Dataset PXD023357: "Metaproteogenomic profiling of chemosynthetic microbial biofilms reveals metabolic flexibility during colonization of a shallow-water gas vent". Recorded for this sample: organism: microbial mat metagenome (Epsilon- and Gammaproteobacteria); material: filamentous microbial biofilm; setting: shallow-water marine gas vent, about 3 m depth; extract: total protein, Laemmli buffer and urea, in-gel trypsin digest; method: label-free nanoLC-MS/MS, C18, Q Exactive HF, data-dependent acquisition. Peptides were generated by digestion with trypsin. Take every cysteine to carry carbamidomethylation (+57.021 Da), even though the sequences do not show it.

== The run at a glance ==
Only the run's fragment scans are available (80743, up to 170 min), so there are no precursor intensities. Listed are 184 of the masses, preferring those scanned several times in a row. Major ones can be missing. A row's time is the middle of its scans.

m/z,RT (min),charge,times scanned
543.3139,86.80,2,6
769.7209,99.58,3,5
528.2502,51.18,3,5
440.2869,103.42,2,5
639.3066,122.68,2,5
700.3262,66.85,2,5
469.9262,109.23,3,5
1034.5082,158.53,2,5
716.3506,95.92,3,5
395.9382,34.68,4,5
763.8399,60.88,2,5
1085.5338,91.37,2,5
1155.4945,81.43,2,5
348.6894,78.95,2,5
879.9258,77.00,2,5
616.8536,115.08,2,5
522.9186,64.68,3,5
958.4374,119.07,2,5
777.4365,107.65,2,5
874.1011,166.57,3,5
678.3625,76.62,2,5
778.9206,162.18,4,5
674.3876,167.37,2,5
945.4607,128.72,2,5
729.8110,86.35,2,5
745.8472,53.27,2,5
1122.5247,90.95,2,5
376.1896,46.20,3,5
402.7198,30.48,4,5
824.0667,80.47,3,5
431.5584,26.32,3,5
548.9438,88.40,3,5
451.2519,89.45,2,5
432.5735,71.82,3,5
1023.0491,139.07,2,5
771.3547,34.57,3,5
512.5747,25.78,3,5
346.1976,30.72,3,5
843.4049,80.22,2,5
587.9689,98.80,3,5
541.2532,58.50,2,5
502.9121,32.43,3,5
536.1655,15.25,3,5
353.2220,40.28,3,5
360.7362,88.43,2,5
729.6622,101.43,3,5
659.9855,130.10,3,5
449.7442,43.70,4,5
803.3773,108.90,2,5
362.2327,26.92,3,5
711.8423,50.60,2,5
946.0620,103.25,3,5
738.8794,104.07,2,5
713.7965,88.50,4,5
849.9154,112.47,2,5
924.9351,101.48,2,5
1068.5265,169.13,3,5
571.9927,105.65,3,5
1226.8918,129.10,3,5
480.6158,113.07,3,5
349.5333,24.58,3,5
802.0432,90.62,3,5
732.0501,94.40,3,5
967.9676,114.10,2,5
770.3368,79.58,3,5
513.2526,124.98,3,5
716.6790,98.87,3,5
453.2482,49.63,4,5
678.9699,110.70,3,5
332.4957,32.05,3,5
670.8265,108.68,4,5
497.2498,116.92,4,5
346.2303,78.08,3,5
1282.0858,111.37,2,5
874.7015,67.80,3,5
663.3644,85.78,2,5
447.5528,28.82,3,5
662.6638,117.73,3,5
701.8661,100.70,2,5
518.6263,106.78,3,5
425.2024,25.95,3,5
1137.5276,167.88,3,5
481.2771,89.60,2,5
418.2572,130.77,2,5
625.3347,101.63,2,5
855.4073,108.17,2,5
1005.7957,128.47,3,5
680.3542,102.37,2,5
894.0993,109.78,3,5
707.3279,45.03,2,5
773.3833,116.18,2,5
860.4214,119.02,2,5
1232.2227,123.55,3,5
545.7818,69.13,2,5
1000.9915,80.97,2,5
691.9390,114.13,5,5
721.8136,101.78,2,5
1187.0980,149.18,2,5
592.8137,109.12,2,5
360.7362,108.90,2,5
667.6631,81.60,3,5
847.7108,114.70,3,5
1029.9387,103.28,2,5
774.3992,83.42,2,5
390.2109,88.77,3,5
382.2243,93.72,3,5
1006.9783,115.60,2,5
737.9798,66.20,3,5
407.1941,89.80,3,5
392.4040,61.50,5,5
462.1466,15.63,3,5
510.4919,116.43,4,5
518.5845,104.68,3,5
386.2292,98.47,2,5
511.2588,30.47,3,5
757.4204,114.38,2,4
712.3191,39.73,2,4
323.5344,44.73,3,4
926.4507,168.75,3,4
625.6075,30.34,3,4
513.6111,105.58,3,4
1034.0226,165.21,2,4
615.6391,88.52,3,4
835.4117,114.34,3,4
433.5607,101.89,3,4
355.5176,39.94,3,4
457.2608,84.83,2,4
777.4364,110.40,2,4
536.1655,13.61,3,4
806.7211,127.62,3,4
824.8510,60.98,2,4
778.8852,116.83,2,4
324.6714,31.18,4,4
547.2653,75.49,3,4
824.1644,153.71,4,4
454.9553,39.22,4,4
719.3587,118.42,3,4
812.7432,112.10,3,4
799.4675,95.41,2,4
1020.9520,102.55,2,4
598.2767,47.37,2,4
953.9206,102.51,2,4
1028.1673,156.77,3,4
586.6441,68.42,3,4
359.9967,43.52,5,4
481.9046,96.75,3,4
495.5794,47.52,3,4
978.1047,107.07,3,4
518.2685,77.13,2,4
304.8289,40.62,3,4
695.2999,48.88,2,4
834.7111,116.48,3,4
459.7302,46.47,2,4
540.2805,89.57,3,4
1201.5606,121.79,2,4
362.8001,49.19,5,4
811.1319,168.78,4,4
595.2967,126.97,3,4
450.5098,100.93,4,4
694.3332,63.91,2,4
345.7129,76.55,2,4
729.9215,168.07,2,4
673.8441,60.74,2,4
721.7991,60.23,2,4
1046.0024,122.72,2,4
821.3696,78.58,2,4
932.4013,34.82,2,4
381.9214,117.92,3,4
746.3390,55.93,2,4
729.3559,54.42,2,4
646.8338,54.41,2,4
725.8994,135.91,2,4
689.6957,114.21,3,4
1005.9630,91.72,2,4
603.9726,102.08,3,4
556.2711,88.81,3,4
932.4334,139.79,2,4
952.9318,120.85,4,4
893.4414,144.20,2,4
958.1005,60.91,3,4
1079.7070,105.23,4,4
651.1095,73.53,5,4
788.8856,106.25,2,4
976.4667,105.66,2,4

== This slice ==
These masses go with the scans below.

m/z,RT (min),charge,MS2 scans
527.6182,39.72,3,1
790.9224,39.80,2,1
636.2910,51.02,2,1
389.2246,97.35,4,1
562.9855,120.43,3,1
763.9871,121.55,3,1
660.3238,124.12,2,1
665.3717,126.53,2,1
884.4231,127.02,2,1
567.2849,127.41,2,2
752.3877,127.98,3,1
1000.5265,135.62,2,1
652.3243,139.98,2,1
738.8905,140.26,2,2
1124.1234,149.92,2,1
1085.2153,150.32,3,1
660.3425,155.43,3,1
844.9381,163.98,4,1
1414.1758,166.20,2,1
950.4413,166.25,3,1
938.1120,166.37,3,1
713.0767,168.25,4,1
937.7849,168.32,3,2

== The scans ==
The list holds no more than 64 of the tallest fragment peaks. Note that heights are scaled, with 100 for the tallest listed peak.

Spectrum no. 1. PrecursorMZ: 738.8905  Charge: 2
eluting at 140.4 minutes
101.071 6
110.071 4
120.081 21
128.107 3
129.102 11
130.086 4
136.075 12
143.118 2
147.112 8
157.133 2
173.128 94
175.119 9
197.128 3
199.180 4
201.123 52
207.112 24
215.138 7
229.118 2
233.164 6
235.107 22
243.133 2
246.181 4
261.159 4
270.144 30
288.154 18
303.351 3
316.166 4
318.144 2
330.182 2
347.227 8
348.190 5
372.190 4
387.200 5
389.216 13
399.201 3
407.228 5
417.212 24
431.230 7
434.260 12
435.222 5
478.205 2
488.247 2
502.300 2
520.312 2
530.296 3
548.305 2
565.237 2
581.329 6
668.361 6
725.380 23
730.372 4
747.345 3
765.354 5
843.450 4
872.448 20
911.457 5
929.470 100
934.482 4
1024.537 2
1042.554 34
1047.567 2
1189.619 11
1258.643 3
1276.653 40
Peaks accounted for: 147.112 y1 +K, 246.181 y2 +V, 347.227 y3 +T, 434.260 y4 +S, 581.329 y5 +F, 668.361 y6 +S, 725.380 y7 +G, 872.448 y8 +F, 929.470 y9 +G, 1042.554 y10 +I, 1189.619 y11 +F, 1276.653 y12 +S, 201.123 b2 +TV, 288.154 b3 +S, 435.222 b4 +F, 548.305 b5 +I, 129.102 y1-H2O, 130.086 y1-NH3, 911.457 y9-H2O, 1024.537 y10-H2O, 1258.643 y12-H2O, 270.144 b3-H2O, 417.212 b4-H2O, 530.296 b5-H2O, 173.128 a2, 407.228 a4, 520.312 a5, 730.372 prec-NH3++, 207.112 int(SF-CO), 233.164 int(FI-CO), 235.107 int(SF), 261.159 int(FI), 330.182 int(SFI-H2O), 348.190 int(SFI), 120.081 F immonium
Peptide: TVSFIGFGSFSTVK 0.99

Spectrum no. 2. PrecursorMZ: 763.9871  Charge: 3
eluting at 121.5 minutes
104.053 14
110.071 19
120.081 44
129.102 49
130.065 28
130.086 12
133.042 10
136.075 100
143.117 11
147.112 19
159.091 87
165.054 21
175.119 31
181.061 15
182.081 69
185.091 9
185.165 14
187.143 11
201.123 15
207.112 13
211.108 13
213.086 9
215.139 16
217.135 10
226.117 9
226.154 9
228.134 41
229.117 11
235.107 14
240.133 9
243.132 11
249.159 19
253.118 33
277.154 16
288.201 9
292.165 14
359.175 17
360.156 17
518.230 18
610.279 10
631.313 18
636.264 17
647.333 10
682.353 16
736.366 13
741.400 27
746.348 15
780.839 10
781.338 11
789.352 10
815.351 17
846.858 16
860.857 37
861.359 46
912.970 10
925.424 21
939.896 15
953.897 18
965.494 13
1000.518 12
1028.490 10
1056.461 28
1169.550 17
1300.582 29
Peaks accounted for: 182.081 y1 +Y, 253.118 y2 +A, 292.165 b2 +YK, 211.108 b3++ +E, 780.839 b13++, 860.857 b14++ +C, 953.897 b15++ +W, 235.107 y2-H2O, 104.053 M immonium, 110.071 H immonium, 133.042 C(cam) immonium, 136.075 Y immonium, 159.091 W immonium, 781.338 b13++ 13C, 861.359 b14++ 13C
Peptide: YKELVEEHPMCSGCWMAY 0.90

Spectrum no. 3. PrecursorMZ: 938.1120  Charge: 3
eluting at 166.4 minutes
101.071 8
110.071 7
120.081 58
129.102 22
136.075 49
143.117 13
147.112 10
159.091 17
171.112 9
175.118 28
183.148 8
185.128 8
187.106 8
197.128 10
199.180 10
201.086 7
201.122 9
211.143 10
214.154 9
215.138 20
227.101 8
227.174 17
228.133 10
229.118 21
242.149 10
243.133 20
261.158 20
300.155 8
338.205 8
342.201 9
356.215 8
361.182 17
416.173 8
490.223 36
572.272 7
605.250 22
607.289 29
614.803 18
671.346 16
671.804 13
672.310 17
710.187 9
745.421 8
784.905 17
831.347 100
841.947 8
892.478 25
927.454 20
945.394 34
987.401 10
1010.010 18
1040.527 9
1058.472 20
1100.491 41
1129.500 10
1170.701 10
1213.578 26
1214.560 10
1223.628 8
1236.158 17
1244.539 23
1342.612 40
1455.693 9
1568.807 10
Peaks accounted for: 175.118 y1 +R, 361.182 y3 +EG, 490.223 y4 +E, 605.250 y5 +N(deam), 831.347 y7 +PE, 416.173 y7++, 945.394 y8 +N, 1058.472 y9 +L, 1129.500 y10 +A, 1244.539 y11 +D, 1214.560 b11, 1342.612 b12 +Q, 1455.693 b13 +L, 1568.807 b14 +I, 129.102 a2, 300.155 int(IDA), 338.205 int(ELI-H2O), 342.201 int(LID), 356.215 int(ELI), 101.071 Q immonium
Peptide: VGPTMEEDELIQLIDALNPEN(deam)EEGR 0.99

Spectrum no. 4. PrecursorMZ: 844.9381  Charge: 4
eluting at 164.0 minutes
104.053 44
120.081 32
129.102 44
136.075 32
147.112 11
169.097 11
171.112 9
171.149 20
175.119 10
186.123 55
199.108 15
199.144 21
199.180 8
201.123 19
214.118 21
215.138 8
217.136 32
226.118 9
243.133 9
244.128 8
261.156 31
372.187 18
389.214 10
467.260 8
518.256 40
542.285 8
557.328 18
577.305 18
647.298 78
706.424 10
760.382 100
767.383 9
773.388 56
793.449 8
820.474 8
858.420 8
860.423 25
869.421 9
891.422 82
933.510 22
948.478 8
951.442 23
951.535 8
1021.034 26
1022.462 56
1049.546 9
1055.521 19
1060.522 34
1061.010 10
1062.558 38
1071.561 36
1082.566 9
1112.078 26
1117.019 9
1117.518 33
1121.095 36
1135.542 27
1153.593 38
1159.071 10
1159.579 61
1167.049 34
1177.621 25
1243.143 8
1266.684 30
Peaks accounted for: 147.112 y1 +K, 261.156 y2 +N, 389.214 y3 +Q, 518.256 y4 +E, 1055.521 y18++, 706.424 b7, 793.449 b8 +S, 1082.566 b11 +GTM, 1153.593 b12 +A, 577.305 b12++, 1266.684 b13 +I, 1021.034 b20++, 1071.561 b21++ +T, 244.128 y2-NH3, 372.187 y3-NH3, 933.510 b10-H2O, 467.260 b10-H2O++, 1062.558 b21-H2O++, 129.102 a2, 104.053 M immonium
Peptide: VGVLHSLSGTMAISETTLKDTMLMLIDEQNK selected as M+1 0.90

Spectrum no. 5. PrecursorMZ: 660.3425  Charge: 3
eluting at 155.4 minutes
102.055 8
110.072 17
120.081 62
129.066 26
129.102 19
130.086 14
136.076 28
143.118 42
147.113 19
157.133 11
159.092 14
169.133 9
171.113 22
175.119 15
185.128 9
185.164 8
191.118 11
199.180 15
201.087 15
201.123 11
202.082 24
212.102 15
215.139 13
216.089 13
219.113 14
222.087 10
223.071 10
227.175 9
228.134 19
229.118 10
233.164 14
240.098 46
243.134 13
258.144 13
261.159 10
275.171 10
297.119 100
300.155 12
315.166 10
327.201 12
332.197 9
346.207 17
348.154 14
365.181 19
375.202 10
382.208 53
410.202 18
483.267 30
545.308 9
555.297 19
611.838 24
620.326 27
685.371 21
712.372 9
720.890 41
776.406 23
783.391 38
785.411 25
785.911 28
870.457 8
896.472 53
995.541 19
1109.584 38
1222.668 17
Peaks accounted for: 147.113 y1 +K, 275.171 y2 +Q, 346.207 y3 +A, 483.267 y4 +H, 620.326 y5 +H, 783.391 y6 +Y, 896.472 y7 +L, 995.541 y8 +V, 1109.584 y9 +N, 555.297 y9++, 1222.668 y10 +L, 611.838 y10++, 685.371 y11++ +F, 720.890 y12++ +A, 785.411 y13++ +E, 870.457 y15++ +GL, 240.098 b2 +(pyro)-QQ, 297.119 b3 +G, 410.202 b4 +L, 129.102 y1-H2O, 130.086 y1-NH3, 258.144 y2-NH3, 712.372 y12-NH3++, 776.406 y13-H2O++, 222.087 b2-H2O, 223.071 b2-NH3, 212.102 a2, 382.208 a4, 143.118 int(GL-CO), 171.113 int(GL), 191.118 int(AF-CO), 201.087 int(EA), 215.139 int(LE-CO), 219.113 int(AF), 228.134 int(LN), 233.164 int(FL-CO), 243.134 int(LE), 261.159 int(FL), 300.155 int(GLE), 327.201 int(LNV), 332.197 int(AFL), 348.154 int(EAF), 375.202 int(FLN), 102.055 E immonium, 110.072 H immonium, 120.081 F immonium, 136.076 Y immonium, 785.911 y13++ 13C
Peptide: (pyro)-QQGLEAFLNVLYHHAQK 0.50 or (pyro)-QQGLEAFLNVIYHHAQK 0.50

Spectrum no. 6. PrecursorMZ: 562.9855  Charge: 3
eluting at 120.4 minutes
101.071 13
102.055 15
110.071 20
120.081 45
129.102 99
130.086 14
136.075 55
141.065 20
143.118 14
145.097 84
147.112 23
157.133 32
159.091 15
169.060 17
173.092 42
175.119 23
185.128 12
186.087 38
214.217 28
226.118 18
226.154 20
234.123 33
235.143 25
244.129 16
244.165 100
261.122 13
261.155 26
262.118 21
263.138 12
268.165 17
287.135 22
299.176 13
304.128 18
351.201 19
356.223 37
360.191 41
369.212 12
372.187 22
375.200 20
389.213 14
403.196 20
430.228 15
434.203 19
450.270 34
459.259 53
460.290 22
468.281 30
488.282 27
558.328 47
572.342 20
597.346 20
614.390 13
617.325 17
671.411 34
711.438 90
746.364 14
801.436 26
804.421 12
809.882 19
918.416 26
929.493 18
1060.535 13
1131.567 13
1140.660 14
Peaks accounted for: 147.112 y1 +K, 244.165 y2 +P, 614.390 y6, 711.438 y7 +P, 356.223 y7++, 1140.660 y11, 173.092 b2 +TA, 287.135 b3 +N, 434.203 b4 +F, 129.102 y1-H2O, 130.086 y1-NH3, 226.154 y2-H2O, 145.097 a2, 268.165 int(PGI), 369.212 int(PGIT), 375.200 int(NFI), 430.228 int(SDKV), 468.281 int(PGITV), 120.081 F immonium
Peptide: TANFISDKVPGITVPK 0.99
Further peaks fit a co-eluting peptide: VPYVVIVGDEEVQNK, 3+, precursor 563.30. Ions: 261.155 y2, 360.191 b3, 389.213 y3, 459.259 b4, 488.282 y4, 558.328 b5, 617.325 y5, 671.411 b6, 746.364 y6, 918.416 y8

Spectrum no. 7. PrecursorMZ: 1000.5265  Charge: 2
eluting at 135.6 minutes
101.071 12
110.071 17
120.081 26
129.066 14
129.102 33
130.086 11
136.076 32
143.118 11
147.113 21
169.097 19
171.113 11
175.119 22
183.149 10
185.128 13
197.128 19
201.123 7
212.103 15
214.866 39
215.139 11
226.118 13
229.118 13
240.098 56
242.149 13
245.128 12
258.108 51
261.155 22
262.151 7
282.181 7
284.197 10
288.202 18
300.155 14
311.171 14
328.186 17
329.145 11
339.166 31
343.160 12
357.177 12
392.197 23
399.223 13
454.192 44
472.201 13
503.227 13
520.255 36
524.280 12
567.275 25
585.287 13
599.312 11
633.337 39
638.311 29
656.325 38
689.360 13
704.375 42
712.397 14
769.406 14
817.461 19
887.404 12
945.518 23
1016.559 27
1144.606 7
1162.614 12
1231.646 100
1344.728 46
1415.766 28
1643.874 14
Peaks accounted for: 147.113 y1 +K, 261.155 y2 +N, 392.197 y3 +M, 520.255 y4 +Q, 633.337 y5 +L, 704.375 y6 +A, 817.461 y7 +L, 945.518 y8 +Q, 1016.559 y9 +A, 1144.606 y10 +Q, 1231.646 y11 +S, 1344.728 y12 +I, 1415.766 y13 +A, 1643.874 y15 +N(deam)L, 258.108 b2 +EQ, 357.177 b3 +V, 472.201 b4 +N(deam), 585.287 b5 +L, 656.325 b6 +A, 769.406 b7 +I, 129.102 y1-H2O, 130.086 y1-NH3, 503.227 y4-NH3, 240.098 b2-H2O, 339.166 b3-H2O, 454.192 b4-H2O, 567.275 b5-H2O, 638.311 b6-H2O, 185.128 int(LA), 201.123 int(IS), 229.118 int(N(deam)L), 242.149 int(QL), 300.155 int(N(deam)LA), 328.186 int(VN(deam)L), 343.160 int(QVN(deam)), 399.223 int(VN(deam)LA), 101.071 Q immonium
Peptide: EQVN(deam)LAISQAQLALQMNK 0.99

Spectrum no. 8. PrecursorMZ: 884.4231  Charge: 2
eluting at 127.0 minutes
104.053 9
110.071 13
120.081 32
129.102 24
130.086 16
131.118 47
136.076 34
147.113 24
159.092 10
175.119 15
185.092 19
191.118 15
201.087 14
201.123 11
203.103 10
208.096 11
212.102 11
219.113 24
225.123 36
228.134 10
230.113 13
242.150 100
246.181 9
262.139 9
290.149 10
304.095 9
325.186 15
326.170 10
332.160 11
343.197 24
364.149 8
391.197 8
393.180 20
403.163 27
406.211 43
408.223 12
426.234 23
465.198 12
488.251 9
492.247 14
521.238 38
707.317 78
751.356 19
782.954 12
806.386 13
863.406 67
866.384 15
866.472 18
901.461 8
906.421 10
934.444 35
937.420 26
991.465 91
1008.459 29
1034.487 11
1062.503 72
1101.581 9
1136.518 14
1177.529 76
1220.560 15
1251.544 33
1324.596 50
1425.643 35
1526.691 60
Peaks accounted for: 147.113 y1 +K, 246.181 y2 +V, 406.211 y3 +C, 521.238 y4 +D, 707.317 y5 +W, 806.386 y6 +V, 863.406 y7 +G, 934.444 y8 +A, 991.465 y9 +G, 1062.503 y10 +A, 1177.529 y11 +D, 1324.596 y12 +F, 1425.643 y13 +T, 1526.691 y14 +T, 242.150 b2 +LQ, 343.197 b3 +T, 129.102 y1-H2O, 130.086 y1-NH3, 225.123 b2-NH3, 325.186 b3-H2O, 326.170 b3-NH3, 426.234 b4-H2O, 185.092 int(TT-H2O), 203.103 int(TT), 212.102 int(QT-H2O), 228.134 int(AGV), 230.113 int(QT), 364.149 int(TFD), 465.198 int(TTFD), 120.081 F immonium, 159.092 W immonium
Peptide: LQTTFDAGAGVWDCVK 0.99

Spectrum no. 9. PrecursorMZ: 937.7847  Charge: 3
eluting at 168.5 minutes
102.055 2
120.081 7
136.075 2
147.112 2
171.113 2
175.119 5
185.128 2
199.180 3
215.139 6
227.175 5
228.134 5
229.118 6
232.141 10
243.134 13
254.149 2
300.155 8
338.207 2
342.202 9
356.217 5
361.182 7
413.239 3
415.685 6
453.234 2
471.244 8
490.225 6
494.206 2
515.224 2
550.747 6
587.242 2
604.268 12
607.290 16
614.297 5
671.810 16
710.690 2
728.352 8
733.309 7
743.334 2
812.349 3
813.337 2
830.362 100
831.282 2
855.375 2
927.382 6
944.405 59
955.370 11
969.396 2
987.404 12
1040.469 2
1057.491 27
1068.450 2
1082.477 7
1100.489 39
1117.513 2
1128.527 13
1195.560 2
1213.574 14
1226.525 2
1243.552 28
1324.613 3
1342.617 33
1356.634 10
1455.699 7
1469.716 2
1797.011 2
Compared with scan 3, the neutral mass is about 0.98 Da lighter. The peaks in common include scan 3's b12, b13, y1, y3 and y4. Shifted by that mass, divided by the ion's charge: that scan's y5 to 604.268, y7 to 830.362, y7++ to 415.685, y8 to 944.405, y9 to 1057.491.
Peaks accounted for: 175.119 y1 +R, 232.141 y2 +G, 361.182 y3 +E, 490.225 y4 +E, 604.268 y5 +N, 733.309 y6 +E, 830.362 y7 +P, 415.685 y7++, 944.405 y8 +N, 1057.491 y9 +L, 1128.527 y10 +A, 1243.552 y11 +D, 1356.634 y12 +I, 1469.716 y13 +L, 254.149 b3 +VGP, 1342.617 b12, 1455.699 b13 +L, 587.242 y5-NH3, 812.349 y7-H2O, 813.337 y7-NH3, 927.382 y8-NH3, 1040.469 y9-NH3, 1226.525 y11-NH3, 1324.613 b12-H2O, 185.128 int(AL), 199.180 int(LI-CO), 215.139 int(EL-CO), 227.175 int(LI), 228.134 int(LN), 229.118 int(ID), 243.134 int(EL), 300.155 int(IDA), 338.207 int(ELI-H2O), 342.202 int(LID), 356.217 int(ELI), 413.239 int(LIDA), 471.244 int(DELI), 102.055 E immonium
Peptide: VGPTMEEDELIQLIDALNPENEEGR 0.99

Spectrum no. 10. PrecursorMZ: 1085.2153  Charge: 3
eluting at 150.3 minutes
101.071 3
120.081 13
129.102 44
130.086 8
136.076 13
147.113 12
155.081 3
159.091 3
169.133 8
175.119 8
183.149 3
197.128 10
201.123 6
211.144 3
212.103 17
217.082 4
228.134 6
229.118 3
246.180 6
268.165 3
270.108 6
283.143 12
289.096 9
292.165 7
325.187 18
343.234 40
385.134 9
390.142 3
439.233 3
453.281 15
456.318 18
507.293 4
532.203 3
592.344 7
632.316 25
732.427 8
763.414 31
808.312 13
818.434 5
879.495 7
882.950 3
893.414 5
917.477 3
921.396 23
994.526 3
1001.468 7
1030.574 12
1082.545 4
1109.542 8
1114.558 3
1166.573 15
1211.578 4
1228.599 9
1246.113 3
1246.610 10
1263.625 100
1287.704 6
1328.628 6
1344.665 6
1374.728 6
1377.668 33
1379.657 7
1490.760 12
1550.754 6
Peaks accounted for: nothing assigned
Peptide: unidentified

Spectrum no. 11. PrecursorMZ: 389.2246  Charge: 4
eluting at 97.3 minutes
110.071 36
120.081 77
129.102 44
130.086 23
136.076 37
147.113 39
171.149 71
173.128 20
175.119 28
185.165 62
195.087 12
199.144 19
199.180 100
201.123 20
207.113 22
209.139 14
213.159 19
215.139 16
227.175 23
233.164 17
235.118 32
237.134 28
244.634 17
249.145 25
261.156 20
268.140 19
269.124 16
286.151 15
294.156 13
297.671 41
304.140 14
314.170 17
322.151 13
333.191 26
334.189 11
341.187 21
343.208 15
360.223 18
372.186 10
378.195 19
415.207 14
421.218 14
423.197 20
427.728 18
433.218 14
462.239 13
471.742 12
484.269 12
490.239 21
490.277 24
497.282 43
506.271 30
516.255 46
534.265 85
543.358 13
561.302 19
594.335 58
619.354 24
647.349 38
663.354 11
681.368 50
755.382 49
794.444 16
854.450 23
Peaks accounted for: 147.113 y1 +K, 261.156 y2 +N, 360.223 y3 +V, 497.282 y4 +H, 249.145 y4++, 594.335 y5 +P, 297.671 y5++, 681.368 y6 +S, 341.187 y6++, 794.444 y7 +I, 286.151 b2 +ER, 433.218 b3 +F, 534.265 b4 +T, 647.349 b5 +I, 129.102 y1-H2O, 130.086 y1-NH3, 663.354 y6-H2O, 268.140 b2-H2O, 269.124 b2-NH3, 415.207 b3-H2O, 516.255 b4-H2O, 506.271 a4, 619.354 a5, 173.128 int(IS-CO), 199.180 int(IL-CO), 201.123 int(IS), 209.139 int(HV-CO), 215.139 int(TI), 227.175 int(IL), 235.118 int(PH), 237.134 int(HV), 304.140 int(SPH-H2O), 322.151 int(SPH), 334.189 int(PHV), 421.218 int(SPHV), 110.071 H immonium, 120.081 F immonium
Peptide: ERFTILISPHVNK 0.99

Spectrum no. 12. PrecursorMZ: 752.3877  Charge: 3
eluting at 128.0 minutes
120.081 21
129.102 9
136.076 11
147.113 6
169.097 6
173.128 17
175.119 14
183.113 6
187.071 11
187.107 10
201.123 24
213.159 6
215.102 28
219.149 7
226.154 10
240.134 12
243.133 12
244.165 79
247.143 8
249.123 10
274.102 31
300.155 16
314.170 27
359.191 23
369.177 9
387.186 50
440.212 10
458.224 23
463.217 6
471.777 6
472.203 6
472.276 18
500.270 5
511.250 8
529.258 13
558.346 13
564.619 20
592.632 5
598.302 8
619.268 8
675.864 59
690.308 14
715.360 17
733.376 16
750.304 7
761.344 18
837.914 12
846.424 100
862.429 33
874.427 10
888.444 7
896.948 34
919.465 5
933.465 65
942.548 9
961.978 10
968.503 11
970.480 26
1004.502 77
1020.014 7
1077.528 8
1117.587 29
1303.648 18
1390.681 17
Peaks accounted for: 175.119 y1 +R, 558.346 y4 +LNR, 942.548 y8, 471.777 y8++, 675.864 y12++, 733.376 y13++ +D, 846.424 y15++ +PE, 896.948 y16++ +T, 970.480 y17++ +F, 1020.014 y18++ +V, 1077.528 y19++ +D, 215.102 b2 +VD, 314.170 b3 +V, 837.914 y15-NH3++, 187.107 a2, 463.217 int(DVFT), 120.081 F immonium, 472.276 y8++ 13C
Peptide: VDVFTPEDHVGDVIGDLNRR selected as M+2 0.90

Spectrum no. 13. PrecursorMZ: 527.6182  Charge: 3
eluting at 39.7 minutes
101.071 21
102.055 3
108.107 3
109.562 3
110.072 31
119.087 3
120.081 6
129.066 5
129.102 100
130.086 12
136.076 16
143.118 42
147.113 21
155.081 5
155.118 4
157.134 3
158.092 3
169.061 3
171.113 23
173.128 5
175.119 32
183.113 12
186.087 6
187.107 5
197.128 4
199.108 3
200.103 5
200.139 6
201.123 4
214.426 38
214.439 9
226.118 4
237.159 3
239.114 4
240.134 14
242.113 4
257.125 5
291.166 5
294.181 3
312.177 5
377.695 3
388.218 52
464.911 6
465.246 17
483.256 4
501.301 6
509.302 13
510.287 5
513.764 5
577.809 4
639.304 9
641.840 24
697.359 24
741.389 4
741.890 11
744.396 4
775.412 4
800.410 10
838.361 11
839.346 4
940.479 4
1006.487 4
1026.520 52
Peaks accounted for: 147.113 y1 +K, 291.166 y3 +GS, 388.218 y4 +P, 501.301 y5 +L, 1026.520 y11, 513.764 y11++, 577.809 y12++ +K, 641.840 y14++ +GA, 741.389 y16++ +AQ, 171.113 b2 +VA, 129.102 y1-H2O, 130.086 y1-NH3, 697.359 y15-NH3++, 143.118 a2, 242.113 int(PGS), 257.125 int(AQG), 101.071 Q immonium, 102.055 E immonium
Peptide: VAQGAKPGEGGQLPGSK 0.99

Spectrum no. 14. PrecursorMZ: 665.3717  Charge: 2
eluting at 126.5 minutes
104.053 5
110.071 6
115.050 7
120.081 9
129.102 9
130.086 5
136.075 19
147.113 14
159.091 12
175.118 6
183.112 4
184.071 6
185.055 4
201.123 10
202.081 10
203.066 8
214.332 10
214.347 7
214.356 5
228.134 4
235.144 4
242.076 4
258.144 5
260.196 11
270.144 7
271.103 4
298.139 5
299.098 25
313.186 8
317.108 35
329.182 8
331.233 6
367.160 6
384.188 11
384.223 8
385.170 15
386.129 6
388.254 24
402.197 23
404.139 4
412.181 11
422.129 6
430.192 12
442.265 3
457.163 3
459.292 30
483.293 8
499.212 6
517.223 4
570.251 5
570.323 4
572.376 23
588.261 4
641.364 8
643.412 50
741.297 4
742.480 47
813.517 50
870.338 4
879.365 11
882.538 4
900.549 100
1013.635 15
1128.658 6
Peaks accounted for: 147.113 y1 +K, 260.196 y2 +L, 331.233 y3 +A, 388.254 y4 +G, 459.292 y5 +A, 572.376 y6 +L, 643.412 y7 +A, 742.480 y8 +V, 813.517 y9 +A, 900.549 y10 +S, 1013.635 y11 +L, 1128.658 y12 +D, 115.050 b2 +GG, 202.081 b3 +S, 317.108 b4 +D, 430.192 b5 +L, 517.223 b6 +S, 588.261 b7 +A, 129.102 y1-H2O, 130.086 y1-NH3, 442.265 y5-NH3, 882.538 y10-H2O, 184.071 b3-H2O, 299.098 b4-H2O, 412.181 b5-H2O, 499.212 b6-H2O, 570.251 b7-H2O, 402.197 a5, 183.112 int(LS-H2O), 185.055 int(SD-H2O), 201.123 int(LS), 203.066 int(SD), 258.144 int(SAV), 313.186 int(ALAG), 329.182 int(SAVA)
Peptide: GGSDLSAVALAGALK 0.50 or GGSDLSAVAIAGAIK 0.50

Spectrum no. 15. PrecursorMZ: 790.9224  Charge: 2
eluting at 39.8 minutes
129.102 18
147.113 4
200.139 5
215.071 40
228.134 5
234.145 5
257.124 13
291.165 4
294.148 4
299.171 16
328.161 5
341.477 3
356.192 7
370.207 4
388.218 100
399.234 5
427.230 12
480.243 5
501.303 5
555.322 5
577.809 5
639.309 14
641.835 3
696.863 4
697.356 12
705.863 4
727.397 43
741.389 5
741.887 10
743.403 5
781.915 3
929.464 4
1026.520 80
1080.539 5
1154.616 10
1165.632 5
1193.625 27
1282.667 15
The same neutral mass as scan 13, at another charge and at about the same time. Recurring here: scan 13's y1, y3, y4, y5, y11, y12++, y14++ and y16++.
Peaks accounted for: 147.113 y1 +K, 234.145 y2 +S, 291.165 y3 +G, 388.218 y4 +P, 501.303 y5 +L, 743.403 y8 +GGQ, 929.464 y10 +GE, 1026.520 y11 +P, 1154.616 y12 +K, 577.809 y12++, 1282.667 y14 +GA, 641.835 y14++, 705.863 y15++ +Q, 741.389 y16++ +A, 299.171 b3 +VAQ, 356.192 b4 +G, 427.230 b5 +A, 555.322 b6 +K, 1080.539 b12, 1193.625 b13 +L, 129.102 y1-H2O, 370.207 y4-H2O, 696.863 y15-H2O++, 697.356 y15-NH3++, 399.234 a5, 1165.632 a13, 781.915 prec-H2O++, 200.139 int(AK), 257.124 int(AQG), 328.161 int(AQGA)
Peptide: VAQGAKPGEGGQLPGSK 0.99

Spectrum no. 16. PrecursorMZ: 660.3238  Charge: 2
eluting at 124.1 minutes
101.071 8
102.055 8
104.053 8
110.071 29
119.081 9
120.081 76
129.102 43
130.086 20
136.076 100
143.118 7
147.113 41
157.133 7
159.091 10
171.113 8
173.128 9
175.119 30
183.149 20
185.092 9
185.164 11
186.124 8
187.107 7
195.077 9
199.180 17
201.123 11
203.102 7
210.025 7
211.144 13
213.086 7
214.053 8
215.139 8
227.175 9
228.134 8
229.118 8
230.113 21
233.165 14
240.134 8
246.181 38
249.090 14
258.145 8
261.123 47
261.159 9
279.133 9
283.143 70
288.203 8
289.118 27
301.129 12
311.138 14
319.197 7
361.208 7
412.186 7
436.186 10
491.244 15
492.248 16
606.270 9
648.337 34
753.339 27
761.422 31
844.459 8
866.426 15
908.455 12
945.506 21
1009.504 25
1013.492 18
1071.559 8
Peaks accounted for: 147.113 y1 +K, 246.181 y2 +V, 361.208 y3 +D, 492.248 y4 +M, 648.337 y6 +GV, 761.422 y7 +L, 908.455 y8 +M(ox), 1009.504 y9 +T, 311.138 b2 +YF, 412.186 b3 +T, 129.102 y1-H2O, 130.086 y1-NH3, 844.459 y8-CH4SO, 945.506 y9-CH4SO, 283.143 a2, 143.118 int(LG-CO), 171.113 int(LG), 249.090 int(TM(ox)), 104.053 M immonium, 120.081 F immonium, 136.076 Y immonium
Peptide: YFTM(ox)LGVMDVK 0.99

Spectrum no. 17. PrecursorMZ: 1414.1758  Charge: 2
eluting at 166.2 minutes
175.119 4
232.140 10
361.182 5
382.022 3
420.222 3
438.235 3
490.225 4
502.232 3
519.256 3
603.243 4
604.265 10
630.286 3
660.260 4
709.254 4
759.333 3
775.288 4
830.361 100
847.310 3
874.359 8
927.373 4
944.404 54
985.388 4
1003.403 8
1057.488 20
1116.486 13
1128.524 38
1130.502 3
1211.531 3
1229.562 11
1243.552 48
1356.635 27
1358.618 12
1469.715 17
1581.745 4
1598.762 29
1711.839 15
Relative to scan 9, the neutral mass is about 16.00 Da heavier. Recurring here: that scan's y5, y7, y8, y9, y10, y11, y12 and y13. Shifted by that mass: that scan's b12 to 1358.618.
Peaks accounted for: 175.119 y1 +R, 232.140 y2 +G, 361.182 y3 +E, 490.225 y4 +E, 604.265 y5 +N, 830.361 y7 +PE, 944.404 y8 +N, 1057.488 y9 +L, 1128.524 y10 +A, 1243.552 y11 +D, 1356.635 y12 +I, 1469.715 y13 +L, 502.232 b5, 1358.618 b12, 927.373 y8-NH3, 438.235 b5-CH4SO
Peptide: VGPTM(ox)EEDELIQLIDALNPENEEGR 0.99

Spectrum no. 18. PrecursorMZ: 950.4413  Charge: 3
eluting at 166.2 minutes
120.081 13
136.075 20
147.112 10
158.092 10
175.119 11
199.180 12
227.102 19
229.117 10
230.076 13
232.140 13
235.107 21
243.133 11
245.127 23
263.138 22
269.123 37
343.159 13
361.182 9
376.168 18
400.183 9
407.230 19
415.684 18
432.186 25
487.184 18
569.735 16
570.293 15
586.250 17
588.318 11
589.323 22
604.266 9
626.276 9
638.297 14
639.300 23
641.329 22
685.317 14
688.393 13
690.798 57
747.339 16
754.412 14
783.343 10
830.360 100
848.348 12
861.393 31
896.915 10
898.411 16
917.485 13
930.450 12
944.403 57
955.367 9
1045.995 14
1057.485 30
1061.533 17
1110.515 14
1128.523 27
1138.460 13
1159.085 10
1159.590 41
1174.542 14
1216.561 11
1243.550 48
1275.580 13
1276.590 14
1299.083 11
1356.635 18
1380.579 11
Against scan 17, the neutral mass is about 21.97 Da heavier. The peaks in common include scan 17's y3, y5, y7, y8, y9, y10, y11 and y12. Shifted by that mass: that scan's b12 to 1380.579.
Peaks accounted for: 175.119 y1 +R, 232.140 y2 +G, 361.182 y3 +E, 604.266 y5 +NE, 830.360 y7 +PE, 415.684 y7++, 944.403 y8 +N, 1057.485 y9 +L, 1128.523 y10 +A, 1243.550 y11 +D, 1356.635 y12 +I, 1174.542 y20++, 898.411 y23+++ +PTM(ox), 1380.579 b12, 158.092 y1-NH3, 586.250 y5-H2O, 1110.515 y10-H2O
Peptide: VGPTM(ox)EEDELIQLIDALNPENEEGR plus a sodium ion in place of a proton (+21.982 Da), site not determined 0.85

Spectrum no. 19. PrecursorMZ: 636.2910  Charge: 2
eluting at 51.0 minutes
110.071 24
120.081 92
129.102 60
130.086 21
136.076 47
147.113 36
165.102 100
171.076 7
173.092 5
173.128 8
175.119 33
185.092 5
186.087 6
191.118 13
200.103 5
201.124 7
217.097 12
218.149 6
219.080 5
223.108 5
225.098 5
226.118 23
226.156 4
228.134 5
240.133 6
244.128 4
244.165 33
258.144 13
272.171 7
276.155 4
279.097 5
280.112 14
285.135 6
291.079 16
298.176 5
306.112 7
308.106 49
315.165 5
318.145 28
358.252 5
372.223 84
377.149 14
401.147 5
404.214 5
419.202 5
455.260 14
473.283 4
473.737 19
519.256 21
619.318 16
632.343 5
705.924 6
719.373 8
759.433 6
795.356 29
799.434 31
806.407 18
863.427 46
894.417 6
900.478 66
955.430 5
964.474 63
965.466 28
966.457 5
Peaks accounted for: 147.113 y1 +K, 372.223 y3 +PQ, 519.256 y4 +M(ox), 632.343 y5 +I, 719.373 y6 +S, 806.407 y7 +S, 863.427 y8 +G, 964.474 y9 +T, 308.106 b2 +FC, 129.102 y1-H2O, 130.086 y1-NH3, 258.144 y2-NH3, 455.260 y4-CH4SO, 799.434 y8-CH4SO, 900.478 y9-CH4SO, 473.737 y9-H2O++, 280.112 a2, 120.081 F immonium
Peptide: FCTGSSIM(ox)PQK 0.99

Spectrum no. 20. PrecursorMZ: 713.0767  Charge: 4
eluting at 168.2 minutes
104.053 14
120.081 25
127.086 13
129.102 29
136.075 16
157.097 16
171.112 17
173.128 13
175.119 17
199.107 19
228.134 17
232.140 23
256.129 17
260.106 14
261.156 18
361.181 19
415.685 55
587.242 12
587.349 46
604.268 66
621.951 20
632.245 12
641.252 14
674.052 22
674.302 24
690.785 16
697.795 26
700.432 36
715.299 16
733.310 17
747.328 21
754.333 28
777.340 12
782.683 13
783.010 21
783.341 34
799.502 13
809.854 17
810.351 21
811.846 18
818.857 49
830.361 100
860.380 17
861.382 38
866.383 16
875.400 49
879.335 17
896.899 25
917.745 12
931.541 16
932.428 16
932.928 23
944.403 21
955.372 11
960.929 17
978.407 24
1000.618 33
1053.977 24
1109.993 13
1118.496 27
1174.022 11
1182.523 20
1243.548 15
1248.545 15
Relative to scan 9, this peptide measures about 37.95 Da heavier. Recurring here: scan 9's y1, y2, y3, y5, y6, y7, y7++ and y8.
Peaks accounted for: 175.119 y1 +R, 232.140 y2 +G, 361.181 y3 +E, 604.268 y5 +NE, 733.310 y6 +E, 830.361 y7 +P, 415.685 y7++, 944.403 y8 +N, 641.252 y11++ +D(ca)AL, 697.795 y12++ +I, 754.333 y13++ +L, 1182.523 y20++, 674.052 y23++++ +PTM, 157.097 b2 +VG, 587.242 y5-NH3, 715.299 y6-H2O, 632.245 y11-H2O++, 809.854 y14-NH3++, 1174.022 y20-NH3++, 129.102 a2, 256.129 int(GPT), 104.053 M immonium, 674.302 y23++++ 13C, 810.351 y14-NH3++ 13C
Peptide: VGPTMEEDELIQLIDALNPENEEGR + a calcium ion in place of two protons (+37.947 Da) (site open) 0.90

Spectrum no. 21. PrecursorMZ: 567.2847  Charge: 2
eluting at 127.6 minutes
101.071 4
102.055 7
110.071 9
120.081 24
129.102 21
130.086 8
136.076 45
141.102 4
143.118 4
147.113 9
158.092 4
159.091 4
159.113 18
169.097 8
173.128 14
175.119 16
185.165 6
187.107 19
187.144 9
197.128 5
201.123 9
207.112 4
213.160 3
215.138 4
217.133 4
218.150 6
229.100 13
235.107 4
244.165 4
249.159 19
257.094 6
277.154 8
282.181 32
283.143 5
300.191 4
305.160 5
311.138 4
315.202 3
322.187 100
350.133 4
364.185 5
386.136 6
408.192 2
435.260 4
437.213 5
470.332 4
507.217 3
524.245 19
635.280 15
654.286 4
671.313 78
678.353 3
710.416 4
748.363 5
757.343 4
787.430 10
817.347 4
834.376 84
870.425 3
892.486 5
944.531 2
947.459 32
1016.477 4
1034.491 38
Peaks accounted for: 175.119 y1 +R, 322.187 y2 +F, 437.213 y3 +D, 524.245 y4 +S, 671.313 y5 +F, 834.376 y6 +Y, 947.459 y7 +L, 1034.491 y8 +S, 187.107 b2 +VS, 300.191 b3 +L, 158.092 y1-NH3, 305.160 y2-NH3, 507.217 y4-NH3, 654.286 y5-NH3, 817.347 y6-NH3, 1016.477 y8-H2O, 169.097 b2-H2O, 282.181 b3-H2O, 159.113 a2, 173.128 int(SL-CO), 201.123 int(SL), 207.112 int(FS-CO), 235.107 int(FS), 249.159 int(LY-CO), 277.154 int(LY), 283.143 int(YF-CO), 311.138 int(YF), 350.133 int(FSD), 364.185 int(SLY), 120.081 F immonium, 136.076 Y immonium
Peptide: VSLYFSDFR 0.99

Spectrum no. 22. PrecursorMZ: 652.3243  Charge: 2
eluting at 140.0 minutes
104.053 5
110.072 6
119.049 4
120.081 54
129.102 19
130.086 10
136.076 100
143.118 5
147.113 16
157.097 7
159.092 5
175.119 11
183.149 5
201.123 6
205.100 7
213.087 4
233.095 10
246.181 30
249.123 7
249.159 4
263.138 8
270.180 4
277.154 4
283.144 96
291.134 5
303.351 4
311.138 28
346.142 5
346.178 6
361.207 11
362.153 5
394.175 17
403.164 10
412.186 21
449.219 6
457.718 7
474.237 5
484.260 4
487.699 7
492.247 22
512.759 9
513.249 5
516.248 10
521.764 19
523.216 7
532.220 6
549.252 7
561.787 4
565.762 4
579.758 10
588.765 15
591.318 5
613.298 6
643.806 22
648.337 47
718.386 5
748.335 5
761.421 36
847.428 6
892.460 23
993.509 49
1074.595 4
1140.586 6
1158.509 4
Relative to scan 16, the neutral mass is about 16.00 Da lighter. The peaks in common include that scan's b2, b3, y1, y2, y3, y4, y6 and y7. Moved by the same mass: that scan's y8 to 892.460, y9 to 993.509.
Peaks accounted for: 147.113 y1 +K, 246.181 y2 +V, 361.207 y3 +D, 492.247 y4 +M, 591.318 y5 +V, 648.337 y6 +G, 761.421 y7 +L, 892.460 y8 +M, 993.509 y9 +T, 1140.586 y10 +F, 311.138 b2 +YF, 412.186 b3 +T, 129.102 y1-H2O, 130.086 y1-NH3, 474.237 y4-H2O, 561.787 y10-H2O++, 394.175 b3-H2O, 283.144 a2, 643.806 prec-NH3++, 157.097 int(GV), 205.100 int(TM-CO), 233.095 int(TM), 249.123 int(FT), 270.180 int(LGV), 346.142 int(VMD), 346.178 int(TML), 403.164 int(GVMD), 104.053 M immonium, 120.081 F immonium, 136.076 Y immonium
Peptide: YFTMLGVMDVK 0.99

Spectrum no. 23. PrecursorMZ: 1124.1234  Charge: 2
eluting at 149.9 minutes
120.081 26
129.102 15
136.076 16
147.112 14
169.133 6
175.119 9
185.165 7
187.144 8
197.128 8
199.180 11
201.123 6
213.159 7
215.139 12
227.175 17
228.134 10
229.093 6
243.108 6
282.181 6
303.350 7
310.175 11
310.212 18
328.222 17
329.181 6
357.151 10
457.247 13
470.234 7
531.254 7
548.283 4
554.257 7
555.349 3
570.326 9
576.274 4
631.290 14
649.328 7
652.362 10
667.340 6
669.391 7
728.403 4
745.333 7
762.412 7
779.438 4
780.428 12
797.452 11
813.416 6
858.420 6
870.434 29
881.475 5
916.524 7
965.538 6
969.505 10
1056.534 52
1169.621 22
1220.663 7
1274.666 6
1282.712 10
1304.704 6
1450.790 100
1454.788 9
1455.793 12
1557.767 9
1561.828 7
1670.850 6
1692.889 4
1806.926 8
Peaks accounted for: 147.112 y1 +K, 310.175 y2 +Y, 457.247 y3 +F, 570.326 y4 +L, 813.416 y6 +NE, 870.434 y7 +G, 969.505 y8 +V, 1056.534 y9 +S, 1169.621 y10 +I, 1282.712 y11 +L, 1450.790 y13 +PA, 1692.889 y15 +NQ, 1806.926 y16 +N, 227.175 b2 +IL, 328.222 b3 +T, 555.349 b5 +LN, 669.391 b6 +N, 797.452 b7 +Q, 965.538 b9 +PA, 129.102 y1-H2O, 1561.828 y14-NH3, 310.212 b3-H2O, 652.362 b6-NH3, 779.438 b7-H2O, 780.428 b7-NH3, 199.180 a2, 187.144 int(LT-CO), 197.128 int(LT-H2O), 201.123 int(IS), 215.139 int(LT), 228.134 int(LN), 229.093 int(NN), 243.108 int(NQ), 282.181 int(PAL), 329.181 int(TLN), 357.151 int(NNQ), 470.234 int(LNNQ), 120.081 F immonium, 136.076 Y immonium
Peptide: ILTLNNQPALISVGNELFYK 0.99
Further peaks fit a co-eluting peptide: FGGSNIIEIDDLIINPEEEK, 2+, precursor 1123.07. Ions: 576.274 b6, 631.290 y5, 745.333 y6, 858.420 y7

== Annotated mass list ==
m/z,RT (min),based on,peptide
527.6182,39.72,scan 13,VAQGAKPGEGGQLPGSK
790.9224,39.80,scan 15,VAQGAKPGEGGQLPGSK
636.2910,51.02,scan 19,FCTGSSIM(ox)PQK
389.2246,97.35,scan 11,ERFTILISPHVNK
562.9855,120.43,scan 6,TANFISDKVPGITVPK
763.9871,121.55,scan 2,YKELVEEHPMCSGCWMAY
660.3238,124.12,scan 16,YFTM(ox)LGVMDVK
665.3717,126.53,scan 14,GGSDLSAVALAGALK (I or L uncertain)
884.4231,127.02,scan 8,LQTTFDAGAGVWDCVK
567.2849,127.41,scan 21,VSLYFSDFR
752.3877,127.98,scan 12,VDVFTPEDHVGDVIGDLNRR selected as M+2
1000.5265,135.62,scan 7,EQVN(deam)LAISQAQLALQMNK
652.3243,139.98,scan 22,YFTMLGVMDVK
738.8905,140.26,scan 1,TVSFIGFGSFSTVK
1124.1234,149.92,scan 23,ILTLNNQPALISVGNELFYK
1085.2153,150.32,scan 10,not assigned
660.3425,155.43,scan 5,(pyro)-QQGLEAFLNVLYHHAQK (I or L uncertain)
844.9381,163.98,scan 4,VGVLHSLSGTMAISETTLKDTMLMLIDEQNK selected as M+1
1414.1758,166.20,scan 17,VGPTM(ox)EEDELIQLIDALNPENEEGR
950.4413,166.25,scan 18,"VGPTM(ox)EEDELIQLIDALNPENEEGR plus a sodium ion in place of a proton (+21.982 Da), site not determined"
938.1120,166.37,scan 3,VGPTMEEDELIQLIDALNPEN(deam)EEGR
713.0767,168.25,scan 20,"VGPTMEEDELIQLIDALNPENEEGR plus a calcium ion in place of two protons (+37.947 Da), site not determined"
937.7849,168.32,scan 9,VGPTMEEDELIQLIDALNPENEEGR